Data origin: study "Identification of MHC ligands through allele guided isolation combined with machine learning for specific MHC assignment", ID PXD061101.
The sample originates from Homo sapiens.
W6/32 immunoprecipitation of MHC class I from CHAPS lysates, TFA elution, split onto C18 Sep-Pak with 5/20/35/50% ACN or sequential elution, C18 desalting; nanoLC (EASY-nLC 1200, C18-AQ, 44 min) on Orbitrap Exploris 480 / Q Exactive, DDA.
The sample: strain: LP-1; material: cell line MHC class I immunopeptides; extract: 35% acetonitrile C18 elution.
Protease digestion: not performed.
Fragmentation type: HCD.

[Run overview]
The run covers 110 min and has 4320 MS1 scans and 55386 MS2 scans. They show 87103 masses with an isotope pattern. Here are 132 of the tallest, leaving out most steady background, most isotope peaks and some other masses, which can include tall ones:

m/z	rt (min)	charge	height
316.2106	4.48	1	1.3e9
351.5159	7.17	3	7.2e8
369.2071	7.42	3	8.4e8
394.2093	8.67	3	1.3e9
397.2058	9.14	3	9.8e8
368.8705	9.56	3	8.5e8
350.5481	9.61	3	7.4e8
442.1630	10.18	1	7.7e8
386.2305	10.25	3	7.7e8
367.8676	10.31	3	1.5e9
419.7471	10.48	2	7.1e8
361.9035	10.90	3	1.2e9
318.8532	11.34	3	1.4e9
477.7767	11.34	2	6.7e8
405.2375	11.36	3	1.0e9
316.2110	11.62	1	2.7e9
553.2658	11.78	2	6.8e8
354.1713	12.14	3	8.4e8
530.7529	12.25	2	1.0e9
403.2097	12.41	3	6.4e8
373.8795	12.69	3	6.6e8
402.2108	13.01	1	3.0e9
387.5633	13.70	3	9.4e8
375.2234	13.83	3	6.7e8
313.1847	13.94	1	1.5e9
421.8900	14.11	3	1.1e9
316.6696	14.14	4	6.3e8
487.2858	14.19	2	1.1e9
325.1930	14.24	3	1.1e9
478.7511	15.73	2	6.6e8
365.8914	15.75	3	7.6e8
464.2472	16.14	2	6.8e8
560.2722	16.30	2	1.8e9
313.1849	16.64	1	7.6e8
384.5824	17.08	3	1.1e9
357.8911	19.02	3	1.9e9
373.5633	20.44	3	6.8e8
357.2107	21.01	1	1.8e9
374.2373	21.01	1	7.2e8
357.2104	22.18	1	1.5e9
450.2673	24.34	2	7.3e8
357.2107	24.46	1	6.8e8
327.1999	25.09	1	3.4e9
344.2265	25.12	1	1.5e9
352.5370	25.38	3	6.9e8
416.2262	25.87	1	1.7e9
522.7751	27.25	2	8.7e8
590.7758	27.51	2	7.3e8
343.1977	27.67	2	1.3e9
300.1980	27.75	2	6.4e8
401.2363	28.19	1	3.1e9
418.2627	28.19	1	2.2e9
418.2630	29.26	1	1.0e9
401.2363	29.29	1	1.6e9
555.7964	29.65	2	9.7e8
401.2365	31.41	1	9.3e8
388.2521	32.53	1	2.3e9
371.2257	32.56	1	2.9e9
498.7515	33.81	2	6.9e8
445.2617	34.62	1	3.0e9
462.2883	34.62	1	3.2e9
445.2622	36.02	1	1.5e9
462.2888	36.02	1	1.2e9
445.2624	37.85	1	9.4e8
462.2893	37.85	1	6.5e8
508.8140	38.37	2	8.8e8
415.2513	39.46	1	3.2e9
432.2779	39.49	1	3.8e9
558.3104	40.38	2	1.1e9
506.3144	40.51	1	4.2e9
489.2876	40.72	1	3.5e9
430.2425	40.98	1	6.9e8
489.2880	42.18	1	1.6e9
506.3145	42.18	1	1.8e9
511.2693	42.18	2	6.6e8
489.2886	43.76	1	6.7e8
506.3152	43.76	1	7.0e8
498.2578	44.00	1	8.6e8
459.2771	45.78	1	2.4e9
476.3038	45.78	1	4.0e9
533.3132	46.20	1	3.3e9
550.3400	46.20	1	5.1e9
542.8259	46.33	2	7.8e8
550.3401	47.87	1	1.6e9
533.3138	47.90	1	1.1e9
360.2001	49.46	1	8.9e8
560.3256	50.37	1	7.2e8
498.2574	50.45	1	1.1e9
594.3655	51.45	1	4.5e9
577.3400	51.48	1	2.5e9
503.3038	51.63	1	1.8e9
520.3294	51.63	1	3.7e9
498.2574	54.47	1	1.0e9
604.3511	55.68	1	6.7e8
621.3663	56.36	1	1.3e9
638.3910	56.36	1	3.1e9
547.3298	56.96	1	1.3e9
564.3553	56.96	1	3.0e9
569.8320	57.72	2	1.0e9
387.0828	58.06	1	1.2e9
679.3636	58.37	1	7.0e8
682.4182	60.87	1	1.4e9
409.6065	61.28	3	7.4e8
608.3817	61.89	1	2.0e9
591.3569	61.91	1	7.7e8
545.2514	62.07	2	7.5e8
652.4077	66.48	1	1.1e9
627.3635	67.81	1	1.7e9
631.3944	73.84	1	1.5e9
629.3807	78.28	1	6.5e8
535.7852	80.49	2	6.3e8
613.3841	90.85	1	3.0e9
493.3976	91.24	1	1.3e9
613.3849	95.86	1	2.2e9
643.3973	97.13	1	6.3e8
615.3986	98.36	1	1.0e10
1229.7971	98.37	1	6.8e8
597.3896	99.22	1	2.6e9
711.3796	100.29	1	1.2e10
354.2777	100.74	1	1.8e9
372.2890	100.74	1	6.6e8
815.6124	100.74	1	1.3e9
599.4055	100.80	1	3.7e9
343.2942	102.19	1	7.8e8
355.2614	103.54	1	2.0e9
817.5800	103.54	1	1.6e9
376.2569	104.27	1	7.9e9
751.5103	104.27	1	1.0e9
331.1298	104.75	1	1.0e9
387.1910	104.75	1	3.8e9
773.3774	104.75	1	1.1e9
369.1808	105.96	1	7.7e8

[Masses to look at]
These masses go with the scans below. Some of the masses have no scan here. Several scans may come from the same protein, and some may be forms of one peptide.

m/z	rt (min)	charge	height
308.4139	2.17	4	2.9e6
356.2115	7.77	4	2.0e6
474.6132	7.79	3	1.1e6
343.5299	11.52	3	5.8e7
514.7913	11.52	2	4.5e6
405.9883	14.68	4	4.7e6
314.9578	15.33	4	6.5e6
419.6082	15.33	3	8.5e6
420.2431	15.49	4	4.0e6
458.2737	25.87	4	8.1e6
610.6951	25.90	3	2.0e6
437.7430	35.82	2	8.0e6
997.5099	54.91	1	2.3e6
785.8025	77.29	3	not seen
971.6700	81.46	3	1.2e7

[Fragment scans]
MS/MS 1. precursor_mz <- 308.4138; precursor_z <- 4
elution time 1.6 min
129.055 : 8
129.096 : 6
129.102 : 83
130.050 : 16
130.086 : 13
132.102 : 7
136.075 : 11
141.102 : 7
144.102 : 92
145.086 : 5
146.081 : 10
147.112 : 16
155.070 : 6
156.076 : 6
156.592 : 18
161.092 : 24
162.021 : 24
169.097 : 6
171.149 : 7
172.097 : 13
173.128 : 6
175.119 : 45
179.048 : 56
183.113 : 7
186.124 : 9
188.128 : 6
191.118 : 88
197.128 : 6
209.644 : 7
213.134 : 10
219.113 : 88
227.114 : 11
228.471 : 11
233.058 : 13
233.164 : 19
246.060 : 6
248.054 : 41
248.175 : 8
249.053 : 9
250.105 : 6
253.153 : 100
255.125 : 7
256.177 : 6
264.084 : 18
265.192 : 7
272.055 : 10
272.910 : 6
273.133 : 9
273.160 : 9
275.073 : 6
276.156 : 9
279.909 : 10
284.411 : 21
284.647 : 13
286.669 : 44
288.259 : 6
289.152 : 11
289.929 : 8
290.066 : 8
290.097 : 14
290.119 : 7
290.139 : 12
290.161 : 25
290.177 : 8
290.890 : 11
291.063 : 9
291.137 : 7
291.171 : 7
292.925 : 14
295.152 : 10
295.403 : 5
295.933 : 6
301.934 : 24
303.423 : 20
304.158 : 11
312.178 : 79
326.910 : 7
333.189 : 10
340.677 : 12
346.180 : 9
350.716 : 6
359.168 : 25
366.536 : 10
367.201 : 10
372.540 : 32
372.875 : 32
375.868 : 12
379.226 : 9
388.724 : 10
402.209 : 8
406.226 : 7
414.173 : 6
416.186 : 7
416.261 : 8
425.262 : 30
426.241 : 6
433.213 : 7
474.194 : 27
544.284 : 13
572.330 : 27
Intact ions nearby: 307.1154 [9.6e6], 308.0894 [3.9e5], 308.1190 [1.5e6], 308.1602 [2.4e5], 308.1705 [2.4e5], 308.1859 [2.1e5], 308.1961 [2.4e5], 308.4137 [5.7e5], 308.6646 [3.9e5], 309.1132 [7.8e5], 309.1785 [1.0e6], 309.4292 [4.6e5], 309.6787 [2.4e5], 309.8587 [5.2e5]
Ranked matches:
* DSRDGKFIHR (99%)
Assignments: y2^2+ = 156.59; y1 = 175.12; y3^2+ = 213.13; y6^3+ = 253.15; y4^2+ = 286.67; y2-NH3 = 295.15; parent-NH3^4+ = 304.16; y2 = 312.18; y5^2+ = 350.72; b3 = 359.17; y9^3+ = 372.54; y9^3+ M+1 = 372.88; y6^2+ = 379.23; internal-SRDG = 416.19; y3 = 425.26; b4 = 474.19; y4 = 572.33

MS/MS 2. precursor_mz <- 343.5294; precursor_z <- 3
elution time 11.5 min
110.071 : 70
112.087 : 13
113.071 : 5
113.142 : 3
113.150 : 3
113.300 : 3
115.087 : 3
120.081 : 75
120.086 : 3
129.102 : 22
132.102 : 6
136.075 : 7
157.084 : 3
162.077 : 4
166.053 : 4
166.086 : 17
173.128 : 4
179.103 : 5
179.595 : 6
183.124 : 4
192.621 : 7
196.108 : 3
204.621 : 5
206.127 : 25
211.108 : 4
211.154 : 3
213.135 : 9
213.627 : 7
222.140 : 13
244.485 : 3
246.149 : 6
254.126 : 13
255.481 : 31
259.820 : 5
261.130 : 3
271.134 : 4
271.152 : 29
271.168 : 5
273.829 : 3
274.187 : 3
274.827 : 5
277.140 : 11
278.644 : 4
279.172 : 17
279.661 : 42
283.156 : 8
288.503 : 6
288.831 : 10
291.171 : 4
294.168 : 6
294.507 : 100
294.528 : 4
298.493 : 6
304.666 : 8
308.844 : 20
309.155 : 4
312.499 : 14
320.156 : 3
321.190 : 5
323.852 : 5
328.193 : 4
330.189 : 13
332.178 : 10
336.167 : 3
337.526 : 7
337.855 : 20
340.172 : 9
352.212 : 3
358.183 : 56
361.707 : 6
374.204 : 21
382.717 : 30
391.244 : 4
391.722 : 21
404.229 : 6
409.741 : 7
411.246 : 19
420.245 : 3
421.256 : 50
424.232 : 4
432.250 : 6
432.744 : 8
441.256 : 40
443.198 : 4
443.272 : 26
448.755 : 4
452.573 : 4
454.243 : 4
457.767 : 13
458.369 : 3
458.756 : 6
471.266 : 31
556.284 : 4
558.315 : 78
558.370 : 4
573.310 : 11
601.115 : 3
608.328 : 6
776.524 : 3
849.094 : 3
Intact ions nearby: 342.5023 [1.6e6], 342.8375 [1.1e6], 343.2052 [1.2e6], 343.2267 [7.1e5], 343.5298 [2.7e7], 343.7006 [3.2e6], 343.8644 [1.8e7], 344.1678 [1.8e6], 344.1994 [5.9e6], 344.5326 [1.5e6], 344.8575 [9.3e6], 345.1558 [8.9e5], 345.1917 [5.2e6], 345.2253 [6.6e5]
Ranked matches:
* NRSIHRVF (99%)
Assignments: immonium H = 110.07; immonium R-NH3 = 112.09; immonium F = 120.08; y1 = 166.09; b3^2+ = 179.60; b2-NH3 = 254.13; b2 = 271.15; y4^2+ = 279.66; internal-HR = 294.17; b5^2+ = 304.67; a3 = 330.19; parent-H2O^3+ = 337.53; parent-NH3^3+ = 337.86; b3-H2O = 340.17; b3 = 358.18; b6-NH3^2+ = 374.20; b6^2+ = 382.72; y3-NH3 = 404.23; y3 = 421.26; b7^2+ = 432.25; a4 = 443.27; b4-NH3 = 454.24; y7^2+ = 457.77; b4 = 471.27; y4 = 558.32; b5 = 608.33

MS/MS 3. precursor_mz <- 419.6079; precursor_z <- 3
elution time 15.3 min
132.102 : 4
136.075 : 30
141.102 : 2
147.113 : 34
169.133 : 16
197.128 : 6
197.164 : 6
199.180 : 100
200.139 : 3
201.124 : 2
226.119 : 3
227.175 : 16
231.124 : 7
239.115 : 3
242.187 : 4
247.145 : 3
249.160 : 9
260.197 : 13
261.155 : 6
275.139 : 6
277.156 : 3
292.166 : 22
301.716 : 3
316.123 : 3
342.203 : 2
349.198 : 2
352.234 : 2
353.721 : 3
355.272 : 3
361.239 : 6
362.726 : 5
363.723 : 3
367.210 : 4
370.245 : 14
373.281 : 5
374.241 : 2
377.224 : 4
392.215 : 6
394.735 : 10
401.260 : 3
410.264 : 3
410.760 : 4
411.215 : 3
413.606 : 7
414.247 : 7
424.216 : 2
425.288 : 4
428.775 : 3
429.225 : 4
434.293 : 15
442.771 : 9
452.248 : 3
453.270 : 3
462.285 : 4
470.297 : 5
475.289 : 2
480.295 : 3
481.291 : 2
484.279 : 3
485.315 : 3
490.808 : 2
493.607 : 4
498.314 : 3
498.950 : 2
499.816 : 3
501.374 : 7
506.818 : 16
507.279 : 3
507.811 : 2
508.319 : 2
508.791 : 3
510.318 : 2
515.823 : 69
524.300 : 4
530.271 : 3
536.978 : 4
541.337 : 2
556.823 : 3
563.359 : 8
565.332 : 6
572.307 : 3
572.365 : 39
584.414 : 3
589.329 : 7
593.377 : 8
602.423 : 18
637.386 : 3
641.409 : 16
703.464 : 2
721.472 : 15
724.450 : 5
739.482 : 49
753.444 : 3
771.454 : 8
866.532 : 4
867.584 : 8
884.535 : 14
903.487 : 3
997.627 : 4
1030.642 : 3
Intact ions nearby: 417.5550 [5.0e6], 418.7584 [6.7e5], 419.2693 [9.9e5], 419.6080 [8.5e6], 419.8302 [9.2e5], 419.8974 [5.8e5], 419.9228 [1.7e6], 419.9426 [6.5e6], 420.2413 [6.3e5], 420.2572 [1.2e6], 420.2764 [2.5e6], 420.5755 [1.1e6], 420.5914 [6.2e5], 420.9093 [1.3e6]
Ranked matches:
* LIYKHTKLLK (99%)
Assignments: immonium Y = 136.08; y1 = 147.11; a2 = 199.18; b2 = 227.18; internal-HT = 239.12; internal-IY-CO = 249.16; y2 = 260.20; internal-IY = 277.16; internal-YK = 292.17; y5^2+ = 301.72; internal-KHT-H2O = 349.20; y6-H2O^2+ = 361.24; internal-KHT = 367.21; y6^2+ = 370.25; y3 = 373.28; parent-H2O^3+ = 413.61; y7-H2O^2+ = 425.29; internal-YKH = 429.23; y7^2+ = 434.29; b7^2+ = 442.77; internal-HTKL = 480.30; y4 = 501.37; y8-H2O^2+ = 506.82; y8^2+ = 515.82; internal-YKHT = 530.27; y9-H2O^2+ = 563.36; y9^2+ = 572.37; y5-H2O = 584.41; y5 = 602.42; b5-H2O = 637.39; y6-H2O = 721.47; y6 = 739.48; b7-H2O = 866.53; y7 = 867.58; b7 = 884.54; b8 = 997.63; y8 = 1030.64
Looks chimeric with: KLLDAKNTINK, 3+, precursor 419.92. Ions: b2 = 242.19; y2 = 261.16; b3 = 355.27; y3 = 374.24; b4 = 470.30; y4 = 475.29; b5 = 541.34; y5 = 589.33; y8 = 903.49

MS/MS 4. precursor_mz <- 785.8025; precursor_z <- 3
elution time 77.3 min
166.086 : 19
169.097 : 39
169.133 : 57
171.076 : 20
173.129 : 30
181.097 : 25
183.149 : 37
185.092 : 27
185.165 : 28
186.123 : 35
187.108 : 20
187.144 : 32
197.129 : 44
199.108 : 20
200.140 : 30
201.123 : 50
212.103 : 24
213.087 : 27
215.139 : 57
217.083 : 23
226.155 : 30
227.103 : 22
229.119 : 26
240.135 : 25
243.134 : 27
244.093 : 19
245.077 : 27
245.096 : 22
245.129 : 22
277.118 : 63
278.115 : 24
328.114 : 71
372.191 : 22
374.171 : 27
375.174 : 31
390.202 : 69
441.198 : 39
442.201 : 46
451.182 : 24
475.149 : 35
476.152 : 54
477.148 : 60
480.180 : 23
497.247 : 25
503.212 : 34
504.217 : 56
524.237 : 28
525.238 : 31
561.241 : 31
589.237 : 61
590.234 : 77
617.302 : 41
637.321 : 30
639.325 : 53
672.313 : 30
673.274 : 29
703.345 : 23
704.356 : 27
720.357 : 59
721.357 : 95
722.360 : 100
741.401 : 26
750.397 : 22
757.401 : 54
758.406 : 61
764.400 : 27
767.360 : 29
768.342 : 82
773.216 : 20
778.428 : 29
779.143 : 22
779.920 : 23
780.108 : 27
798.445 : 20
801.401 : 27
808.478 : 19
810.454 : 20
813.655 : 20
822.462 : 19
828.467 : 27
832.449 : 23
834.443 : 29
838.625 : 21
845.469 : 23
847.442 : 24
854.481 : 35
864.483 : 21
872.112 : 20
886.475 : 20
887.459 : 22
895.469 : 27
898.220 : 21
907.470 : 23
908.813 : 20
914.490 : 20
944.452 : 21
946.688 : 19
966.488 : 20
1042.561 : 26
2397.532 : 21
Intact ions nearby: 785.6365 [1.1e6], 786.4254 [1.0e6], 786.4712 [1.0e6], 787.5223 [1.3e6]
Ranked matches: no confident match

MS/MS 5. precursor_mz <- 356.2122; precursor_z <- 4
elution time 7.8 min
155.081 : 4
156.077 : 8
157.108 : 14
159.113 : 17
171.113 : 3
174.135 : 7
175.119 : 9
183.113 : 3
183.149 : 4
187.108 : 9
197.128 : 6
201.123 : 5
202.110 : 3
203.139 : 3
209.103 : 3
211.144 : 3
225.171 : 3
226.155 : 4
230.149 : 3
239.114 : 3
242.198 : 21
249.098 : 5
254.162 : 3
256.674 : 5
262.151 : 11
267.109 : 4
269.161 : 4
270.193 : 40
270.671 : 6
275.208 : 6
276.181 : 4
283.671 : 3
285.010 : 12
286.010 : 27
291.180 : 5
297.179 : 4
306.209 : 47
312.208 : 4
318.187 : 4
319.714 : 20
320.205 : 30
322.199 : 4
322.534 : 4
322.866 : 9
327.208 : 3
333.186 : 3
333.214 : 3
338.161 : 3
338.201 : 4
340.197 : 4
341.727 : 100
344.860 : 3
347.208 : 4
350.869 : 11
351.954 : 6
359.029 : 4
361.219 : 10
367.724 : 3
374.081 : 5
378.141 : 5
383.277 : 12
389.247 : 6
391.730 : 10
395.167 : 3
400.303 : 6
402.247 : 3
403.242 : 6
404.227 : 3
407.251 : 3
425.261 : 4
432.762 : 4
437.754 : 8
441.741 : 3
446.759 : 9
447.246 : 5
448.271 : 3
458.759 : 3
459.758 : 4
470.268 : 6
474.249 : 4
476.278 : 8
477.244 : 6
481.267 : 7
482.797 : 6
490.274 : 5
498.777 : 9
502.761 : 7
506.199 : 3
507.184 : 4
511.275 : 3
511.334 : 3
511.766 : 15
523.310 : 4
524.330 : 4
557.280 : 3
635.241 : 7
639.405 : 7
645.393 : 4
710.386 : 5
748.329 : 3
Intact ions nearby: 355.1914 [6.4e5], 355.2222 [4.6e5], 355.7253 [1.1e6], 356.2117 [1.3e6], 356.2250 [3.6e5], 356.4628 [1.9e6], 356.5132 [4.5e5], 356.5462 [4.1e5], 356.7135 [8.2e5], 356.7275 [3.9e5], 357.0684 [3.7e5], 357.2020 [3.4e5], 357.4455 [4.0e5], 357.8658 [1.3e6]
Ranked matches:
* RILQEHEQIKK (95%)
Assignments: a2 = 242.20; b2 = 270.19; y2 = 275.21; parent-NH3^4+ = 351.95; b3 = 383.28; y6^2+ = 391.73; y7-H2O^2+ = 447.25; y8-H2O^2+ = 511.28; b4 = 511.33; y8-NH3^2+ = 511.77; y5 = 645.39

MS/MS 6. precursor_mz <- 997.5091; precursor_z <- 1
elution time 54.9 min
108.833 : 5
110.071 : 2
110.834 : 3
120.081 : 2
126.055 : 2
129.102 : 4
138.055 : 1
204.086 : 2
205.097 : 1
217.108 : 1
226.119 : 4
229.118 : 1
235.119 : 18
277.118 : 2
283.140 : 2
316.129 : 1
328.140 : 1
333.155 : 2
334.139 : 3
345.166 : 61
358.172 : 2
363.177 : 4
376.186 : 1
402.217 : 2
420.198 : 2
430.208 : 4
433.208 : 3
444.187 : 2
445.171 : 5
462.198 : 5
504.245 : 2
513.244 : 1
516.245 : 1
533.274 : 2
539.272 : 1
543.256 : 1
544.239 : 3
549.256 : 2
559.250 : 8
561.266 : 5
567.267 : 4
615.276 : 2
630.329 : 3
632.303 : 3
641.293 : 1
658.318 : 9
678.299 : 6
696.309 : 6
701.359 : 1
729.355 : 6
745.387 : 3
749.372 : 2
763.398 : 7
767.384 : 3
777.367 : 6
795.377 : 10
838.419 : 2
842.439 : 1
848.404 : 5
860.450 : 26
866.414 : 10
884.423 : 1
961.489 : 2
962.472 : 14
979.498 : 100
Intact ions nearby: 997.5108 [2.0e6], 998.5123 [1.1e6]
Ranked matches:
* HPQGFEVAL (99%)
Assignments: immonium H = 110.07; immonium F = 120.08; internal-GF = 205.10; internal-PQ = 226.12; internal-EV = 229.12; b2 = 235.12; internal-FE = 277.12; internal-PQG = 283.14; internal-GFE-H2O = 316.13; internal-QGF = 333.16; internal-GFE = 334.14; b3 = 363.18; internal-FEV = 376.19; b4 = 420.20; internal-PQGF = 430.21; internal-GFEV = 433.21; internal-QGFE = 462.20; a5 = 539.27; b5-H2O = 549.26; internal-PQGFE = 559.25; b5 = 567.27; internal-PQGFEV = 658.32; b6-H2O = 678.30; b6 = 696.31; y7-H2O = 745.39; y7 = 763.40; a7 = 767.38; b7-H2O = 777.37; b7 = 795.38; a8 = 838.42; y8-H2O = 842.44; b8-H2O = 848.40; y8 = 860.45; b8 = 866.41; parent-H2O = 979.50

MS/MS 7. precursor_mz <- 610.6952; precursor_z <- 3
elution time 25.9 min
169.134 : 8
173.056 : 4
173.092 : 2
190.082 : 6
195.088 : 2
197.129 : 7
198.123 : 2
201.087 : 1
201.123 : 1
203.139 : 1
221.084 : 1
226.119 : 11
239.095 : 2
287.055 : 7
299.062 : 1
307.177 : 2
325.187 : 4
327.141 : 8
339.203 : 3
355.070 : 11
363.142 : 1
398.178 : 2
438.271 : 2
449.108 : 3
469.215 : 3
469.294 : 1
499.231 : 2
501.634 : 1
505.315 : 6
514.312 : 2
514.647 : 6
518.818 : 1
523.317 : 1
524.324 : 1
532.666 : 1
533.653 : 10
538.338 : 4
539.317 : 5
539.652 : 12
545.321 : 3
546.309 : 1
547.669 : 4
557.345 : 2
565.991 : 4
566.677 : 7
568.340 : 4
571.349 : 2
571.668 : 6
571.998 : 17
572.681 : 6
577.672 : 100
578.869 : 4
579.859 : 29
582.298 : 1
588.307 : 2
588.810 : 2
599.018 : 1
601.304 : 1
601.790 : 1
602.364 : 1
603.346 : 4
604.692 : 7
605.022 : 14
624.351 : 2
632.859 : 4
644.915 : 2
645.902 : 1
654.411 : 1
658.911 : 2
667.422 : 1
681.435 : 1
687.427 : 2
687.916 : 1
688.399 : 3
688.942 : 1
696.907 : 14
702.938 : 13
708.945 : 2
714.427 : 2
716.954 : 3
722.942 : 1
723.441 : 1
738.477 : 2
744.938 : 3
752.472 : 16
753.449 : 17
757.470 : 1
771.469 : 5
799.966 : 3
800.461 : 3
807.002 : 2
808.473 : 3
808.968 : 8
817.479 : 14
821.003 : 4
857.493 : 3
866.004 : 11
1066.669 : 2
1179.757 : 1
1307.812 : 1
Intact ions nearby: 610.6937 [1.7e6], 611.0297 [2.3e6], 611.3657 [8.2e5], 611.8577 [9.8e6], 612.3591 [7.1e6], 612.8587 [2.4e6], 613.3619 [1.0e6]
Ranked matches:
* VPQIKEGKRVLIAAHGN (99%)
Assignments: a2 = 169.13; y2-NH3 = 173.06; y2 = 190.08; b2 = 197.13; b3-H2O = 307.18; b3 = 325.19; y3 = 327.14; b6-H2O^2+ = 339.20; y4 = 398.18; b4 = 438.27; y5 = 469.22; b9^2+ = 518.82; y15^3+ = 545.32; y16^3+ = 577.67; y6 = 582.30; parent-H2O^3+ = 604.69; parent-NH3^3+ = 605.02; y12-NH3^2+ = 624.35; y12^2+ = 632.86; b12^2+ = 681.44; y13-NH3^2+ = 688.40; y13^2+ = 696.91; b13^2+ = 716.95; y14-NH3^2+ = 744.94; b14^2+ = 752.47; y14^2+ = 753.45; y15-H2O^2+ = 808.47; y15-NH3^2+ = 808.97; y15^2+ = 817.48; b15^2+ = 821.00; y16-NH3^2+ = 857.49; y16^2+ = 866.00

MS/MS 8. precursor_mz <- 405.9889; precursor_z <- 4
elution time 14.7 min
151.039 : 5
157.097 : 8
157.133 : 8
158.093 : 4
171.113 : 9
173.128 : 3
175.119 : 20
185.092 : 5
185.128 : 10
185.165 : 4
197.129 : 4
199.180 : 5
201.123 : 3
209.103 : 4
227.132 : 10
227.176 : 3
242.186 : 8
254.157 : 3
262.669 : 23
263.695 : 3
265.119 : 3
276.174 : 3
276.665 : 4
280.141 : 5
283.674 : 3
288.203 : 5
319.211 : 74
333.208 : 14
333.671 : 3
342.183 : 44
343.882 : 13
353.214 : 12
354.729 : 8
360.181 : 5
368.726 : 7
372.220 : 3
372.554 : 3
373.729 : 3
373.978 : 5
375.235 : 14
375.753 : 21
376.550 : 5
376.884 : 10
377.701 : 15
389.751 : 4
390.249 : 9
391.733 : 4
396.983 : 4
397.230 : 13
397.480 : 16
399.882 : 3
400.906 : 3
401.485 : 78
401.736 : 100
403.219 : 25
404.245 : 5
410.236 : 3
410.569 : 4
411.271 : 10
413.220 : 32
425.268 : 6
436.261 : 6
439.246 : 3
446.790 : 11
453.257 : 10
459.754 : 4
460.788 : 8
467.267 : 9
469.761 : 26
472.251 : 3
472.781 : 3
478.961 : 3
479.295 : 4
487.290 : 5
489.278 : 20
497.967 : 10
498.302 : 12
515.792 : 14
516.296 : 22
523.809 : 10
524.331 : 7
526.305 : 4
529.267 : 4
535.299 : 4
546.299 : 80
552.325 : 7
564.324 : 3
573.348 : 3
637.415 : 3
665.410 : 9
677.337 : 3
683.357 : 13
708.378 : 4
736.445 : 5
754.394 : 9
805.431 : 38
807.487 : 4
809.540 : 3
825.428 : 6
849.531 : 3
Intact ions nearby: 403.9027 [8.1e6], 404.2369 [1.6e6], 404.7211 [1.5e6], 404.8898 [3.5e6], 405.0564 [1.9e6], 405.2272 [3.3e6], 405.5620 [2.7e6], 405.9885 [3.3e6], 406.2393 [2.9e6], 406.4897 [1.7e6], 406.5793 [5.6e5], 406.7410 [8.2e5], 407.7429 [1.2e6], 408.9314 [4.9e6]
Ranked matches:
* EGKRVLIAAHGNSLR (99%)
Assignments: internal-IA-CO = 157.13; y1-NH3 = 158.09; internal-SL-CO = 173.13; y1 = 175.12; internal-IA = 185.13; internal-LI-CO = 199.18; internal-SL = 201.12; internal-AH = 209.10; b4-H2O^2+ = 227.13; internal-LI = 227.18; b5-H2O^2+ = 276.67; internal-AAH = 280.14; y2 = 288.20; b6-H2O^2+ = 333.21; y6-NH3^2+ = 333.67; y6^2+ = 342.18; y14^4+ = 373.73; y14^4+ M+1 = 373.98; y3 = 375.24; y7^2+ = 377.70; b7-H2O^2+ = 389.75; parent-H2O^4+ = 401.49; parent-NH3^4+ = 401.74; y8^2+ = 413.22; b8-H2O^2+ = 425.27; y12^3+ = 436.26; b4-H2O = 453.26; b9-H2O^2+ = 460.79; y9^2+ = 469.76; y4-NH3 = 472.25; y13^3+ = 478.96; y13^3+ M+1 = 479.30; y4 = 489.28; y14^3+ = 497.97; y14^3+ M+1 = 498.30; y10^2+ = 526.31; y5-NH3 = 529.27; y5 = 546.30; b5-H2O = 552.33; b6-H2O = 665.41; y6 = 683.36; y7 = 754.39; y8 = 825.43; b8-H2O = 849.53

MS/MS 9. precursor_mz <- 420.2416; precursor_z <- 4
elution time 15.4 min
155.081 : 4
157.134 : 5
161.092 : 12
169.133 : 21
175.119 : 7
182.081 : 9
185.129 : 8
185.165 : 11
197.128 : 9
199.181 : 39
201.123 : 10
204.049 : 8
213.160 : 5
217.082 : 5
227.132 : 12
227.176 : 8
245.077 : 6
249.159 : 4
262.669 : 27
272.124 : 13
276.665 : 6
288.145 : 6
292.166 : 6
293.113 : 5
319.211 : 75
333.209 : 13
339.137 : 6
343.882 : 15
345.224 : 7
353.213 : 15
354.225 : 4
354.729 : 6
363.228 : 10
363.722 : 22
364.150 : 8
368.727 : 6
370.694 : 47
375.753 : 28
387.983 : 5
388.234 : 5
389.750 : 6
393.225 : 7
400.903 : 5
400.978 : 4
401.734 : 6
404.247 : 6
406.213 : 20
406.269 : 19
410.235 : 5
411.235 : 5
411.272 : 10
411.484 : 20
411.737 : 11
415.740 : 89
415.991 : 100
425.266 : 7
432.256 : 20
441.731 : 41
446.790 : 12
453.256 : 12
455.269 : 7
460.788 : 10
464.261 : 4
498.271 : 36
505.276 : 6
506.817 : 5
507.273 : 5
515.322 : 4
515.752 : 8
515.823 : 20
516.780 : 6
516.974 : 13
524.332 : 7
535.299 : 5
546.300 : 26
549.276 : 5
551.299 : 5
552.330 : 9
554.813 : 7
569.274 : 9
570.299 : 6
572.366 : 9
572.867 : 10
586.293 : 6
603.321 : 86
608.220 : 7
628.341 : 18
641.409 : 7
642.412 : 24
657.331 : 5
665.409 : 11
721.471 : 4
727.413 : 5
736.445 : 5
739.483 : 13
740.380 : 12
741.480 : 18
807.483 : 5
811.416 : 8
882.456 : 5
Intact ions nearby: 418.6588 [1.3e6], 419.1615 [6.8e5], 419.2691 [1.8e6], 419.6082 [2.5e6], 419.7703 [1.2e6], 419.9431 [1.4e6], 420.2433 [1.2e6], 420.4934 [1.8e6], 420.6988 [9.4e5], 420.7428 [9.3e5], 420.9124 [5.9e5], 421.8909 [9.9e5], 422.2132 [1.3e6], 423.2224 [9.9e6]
Against scan 8, this peptide measures about 57.01 Da heavier. Moved by the same mass: that scan's y2 to 345.22 (y3 here), y3 to 432.26 (y4 here), y4 to 546.30 (y5 here), y5 to 603.32 (y6 here), y6 to 740.38 (y7 here).
Ranked matches:
* EGKRVLIAAHGNSLRG (99%)
Assignments: internal-IA-CO = 157.13; internal-IA = 185.13; internal-VL-CO = 185.17; internal-LI-CO = 199.18; internal-SL = 201.12; internal-VL = 213.16; b4-H2O^2+ = 227.13; internal-LI = 227.18; b5-H2O^2+ = 276.67; b6-H2O^2+ = 333.21; y3 = 345.22; y7^2+ = 370.69; y15^4+ = 387.98; y15^4+ M+1 = 388.23; b7-H2O^2+ = 389.75; internal-IAAH = 393.23; y8^2+ = 406.21; parent-H2O^4+ = 415.74; parent-NH3^4+ = 415.99; b8-H2O^2+ = 425.27; y4 = 432.26; y9^2+ = 441.73; b4-H2O = 453.26; y13^3+ = 455.27; b9-H2O^2+ = 460.79; y10^2+ = 498.27; y15^3+ = 516.97; y5 = 546.30; b5-H2O = 552.33; y11^2+ = 554.81; y6-NH3 = 586.29; y6 = 603.32; b6-H2O = 665.41; y7 = 740.38; y8 = 811.42; y9 = 882.46

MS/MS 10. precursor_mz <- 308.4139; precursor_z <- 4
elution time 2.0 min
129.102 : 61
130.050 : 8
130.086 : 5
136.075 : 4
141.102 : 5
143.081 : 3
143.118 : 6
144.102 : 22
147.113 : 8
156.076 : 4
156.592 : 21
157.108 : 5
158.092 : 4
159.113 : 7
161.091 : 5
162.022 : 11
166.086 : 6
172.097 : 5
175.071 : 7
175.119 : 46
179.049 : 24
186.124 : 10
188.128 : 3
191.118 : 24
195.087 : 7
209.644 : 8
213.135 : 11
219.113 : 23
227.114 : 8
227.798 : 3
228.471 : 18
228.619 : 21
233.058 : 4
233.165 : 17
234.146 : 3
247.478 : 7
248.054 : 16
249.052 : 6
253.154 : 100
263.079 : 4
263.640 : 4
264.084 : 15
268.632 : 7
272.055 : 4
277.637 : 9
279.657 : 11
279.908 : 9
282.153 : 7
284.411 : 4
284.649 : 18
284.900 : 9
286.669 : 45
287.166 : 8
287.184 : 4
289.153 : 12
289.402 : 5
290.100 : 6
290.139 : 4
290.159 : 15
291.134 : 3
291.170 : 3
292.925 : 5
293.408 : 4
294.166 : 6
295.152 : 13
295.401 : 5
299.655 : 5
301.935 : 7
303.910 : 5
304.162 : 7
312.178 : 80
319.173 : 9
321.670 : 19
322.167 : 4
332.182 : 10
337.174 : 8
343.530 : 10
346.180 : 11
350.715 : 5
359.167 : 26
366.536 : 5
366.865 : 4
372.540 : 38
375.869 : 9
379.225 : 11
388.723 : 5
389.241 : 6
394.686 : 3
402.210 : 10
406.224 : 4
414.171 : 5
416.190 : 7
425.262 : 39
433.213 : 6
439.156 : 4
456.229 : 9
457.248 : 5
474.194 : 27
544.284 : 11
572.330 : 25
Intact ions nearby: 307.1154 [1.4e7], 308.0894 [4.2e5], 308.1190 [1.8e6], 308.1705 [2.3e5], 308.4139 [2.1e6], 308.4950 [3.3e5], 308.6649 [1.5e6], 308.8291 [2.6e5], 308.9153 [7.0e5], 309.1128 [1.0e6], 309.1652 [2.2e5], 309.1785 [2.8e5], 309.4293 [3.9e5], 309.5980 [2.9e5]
Same precursor as scan 1 and at about the same time. Shared peaks include scan 1's y3, y3^2+, y4, y4^2+, y5^2+, y6^2+, y6^3+ and y9^3+.
Ranked matches:
* DSRDGKFIHR (99%)
Assignments: y2^2+ = 156.59; y1-H2O = 157.11; y1-NH3 = 158.09; a2 = 175.07; y1 = 175.12; internal-GK = 186.12; y3^2+ = 213.14; y5^3+ = 234.15; y6^3+ = 253.15; y9^4+ = 279.66; y9^4+ M+1 = 279.91; y4^2+ = 286.67; y2-H2O = 294.17; y2-NH3 = 295.15; parent-H2O^4+ = 303.91; parent-H2O^4+ M+1 = 304.16; y2 = 312.18; y8^3+ = 343.53; y5^2+ = 350.72; b3 = 359.17; y9^3+ = 372.54; y6^2+ = 379.23; b7-H2O^2+ = 394.69; internal-SRDG = 416.19; y3 = 425.26; internal-RDGK = 457.25; b4 = 474.19; y4 = 572.33

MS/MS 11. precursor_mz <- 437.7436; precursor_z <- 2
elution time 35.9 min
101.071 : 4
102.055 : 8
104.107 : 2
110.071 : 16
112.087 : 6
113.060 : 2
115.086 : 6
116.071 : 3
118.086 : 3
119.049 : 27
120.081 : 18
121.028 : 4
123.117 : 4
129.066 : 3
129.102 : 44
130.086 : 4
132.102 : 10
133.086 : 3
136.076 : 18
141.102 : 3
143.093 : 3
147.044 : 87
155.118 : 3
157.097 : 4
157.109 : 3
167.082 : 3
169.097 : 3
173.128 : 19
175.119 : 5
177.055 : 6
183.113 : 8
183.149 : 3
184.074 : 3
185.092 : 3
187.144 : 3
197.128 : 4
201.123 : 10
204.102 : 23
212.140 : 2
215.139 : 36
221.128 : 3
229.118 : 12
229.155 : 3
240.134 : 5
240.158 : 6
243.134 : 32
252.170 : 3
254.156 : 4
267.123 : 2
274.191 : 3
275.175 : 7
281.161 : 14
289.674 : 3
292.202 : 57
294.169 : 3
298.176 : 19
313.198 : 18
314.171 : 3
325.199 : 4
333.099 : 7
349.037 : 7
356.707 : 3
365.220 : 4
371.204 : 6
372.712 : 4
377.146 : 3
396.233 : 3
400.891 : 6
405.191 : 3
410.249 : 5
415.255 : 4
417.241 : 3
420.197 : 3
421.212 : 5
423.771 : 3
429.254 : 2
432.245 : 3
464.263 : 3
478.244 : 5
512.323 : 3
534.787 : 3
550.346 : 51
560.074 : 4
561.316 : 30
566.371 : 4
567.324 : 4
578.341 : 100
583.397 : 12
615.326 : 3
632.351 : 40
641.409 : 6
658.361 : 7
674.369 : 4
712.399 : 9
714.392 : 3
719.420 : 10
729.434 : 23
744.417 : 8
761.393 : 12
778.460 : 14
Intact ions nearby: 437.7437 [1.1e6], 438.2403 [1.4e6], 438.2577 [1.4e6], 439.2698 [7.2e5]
Ranked matches: no reliable match

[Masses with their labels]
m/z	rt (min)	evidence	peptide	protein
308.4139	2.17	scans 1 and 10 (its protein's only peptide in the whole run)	DSRDGKFIHR	CWC25 (rests on one peptide)
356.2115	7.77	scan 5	RILQEHEQIKK	EIF3A
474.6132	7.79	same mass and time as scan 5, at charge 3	RILQEHEQIKK	EIF3A
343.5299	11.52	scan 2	NRSIHRVF	PNPLA6
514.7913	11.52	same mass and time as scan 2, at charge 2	NRSIHRVF	PNPLA6
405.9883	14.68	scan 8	EGKRVLIAAHGNSLR	PGAM1
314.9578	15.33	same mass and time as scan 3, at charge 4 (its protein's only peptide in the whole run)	LIYKHTKLLK	KCNN3 (rests on one peptide)
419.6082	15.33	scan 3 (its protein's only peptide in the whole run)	LIYKHTKLLK	KCNN3 (rests on one peptide)
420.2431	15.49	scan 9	EGKRVLIAAHGNSLRG	PGAM1
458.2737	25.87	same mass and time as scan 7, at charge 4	VPQIKEGKRVLIAAHGN	PGAM1 (or a close relative)
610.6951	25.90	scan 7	VPQIKEGKRVLIAAHGN	PGAM1 (or a close relative)
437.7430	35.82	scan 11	unlabelled	-
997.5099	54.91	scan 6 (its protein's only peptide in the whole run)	HPQGFEVAL	TMEM187 (rests on one peptide)
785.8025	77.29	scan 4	unlabelled	-
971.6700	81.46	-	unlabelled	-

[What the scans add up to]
- Scans 7, 8 and 9: 3 peptides of Phosphoglycerate mutase 1 (PGAM1, P18669). These scans cover residues 172-192 of its 254 residues. 1 of the peptides could also come from a close relative.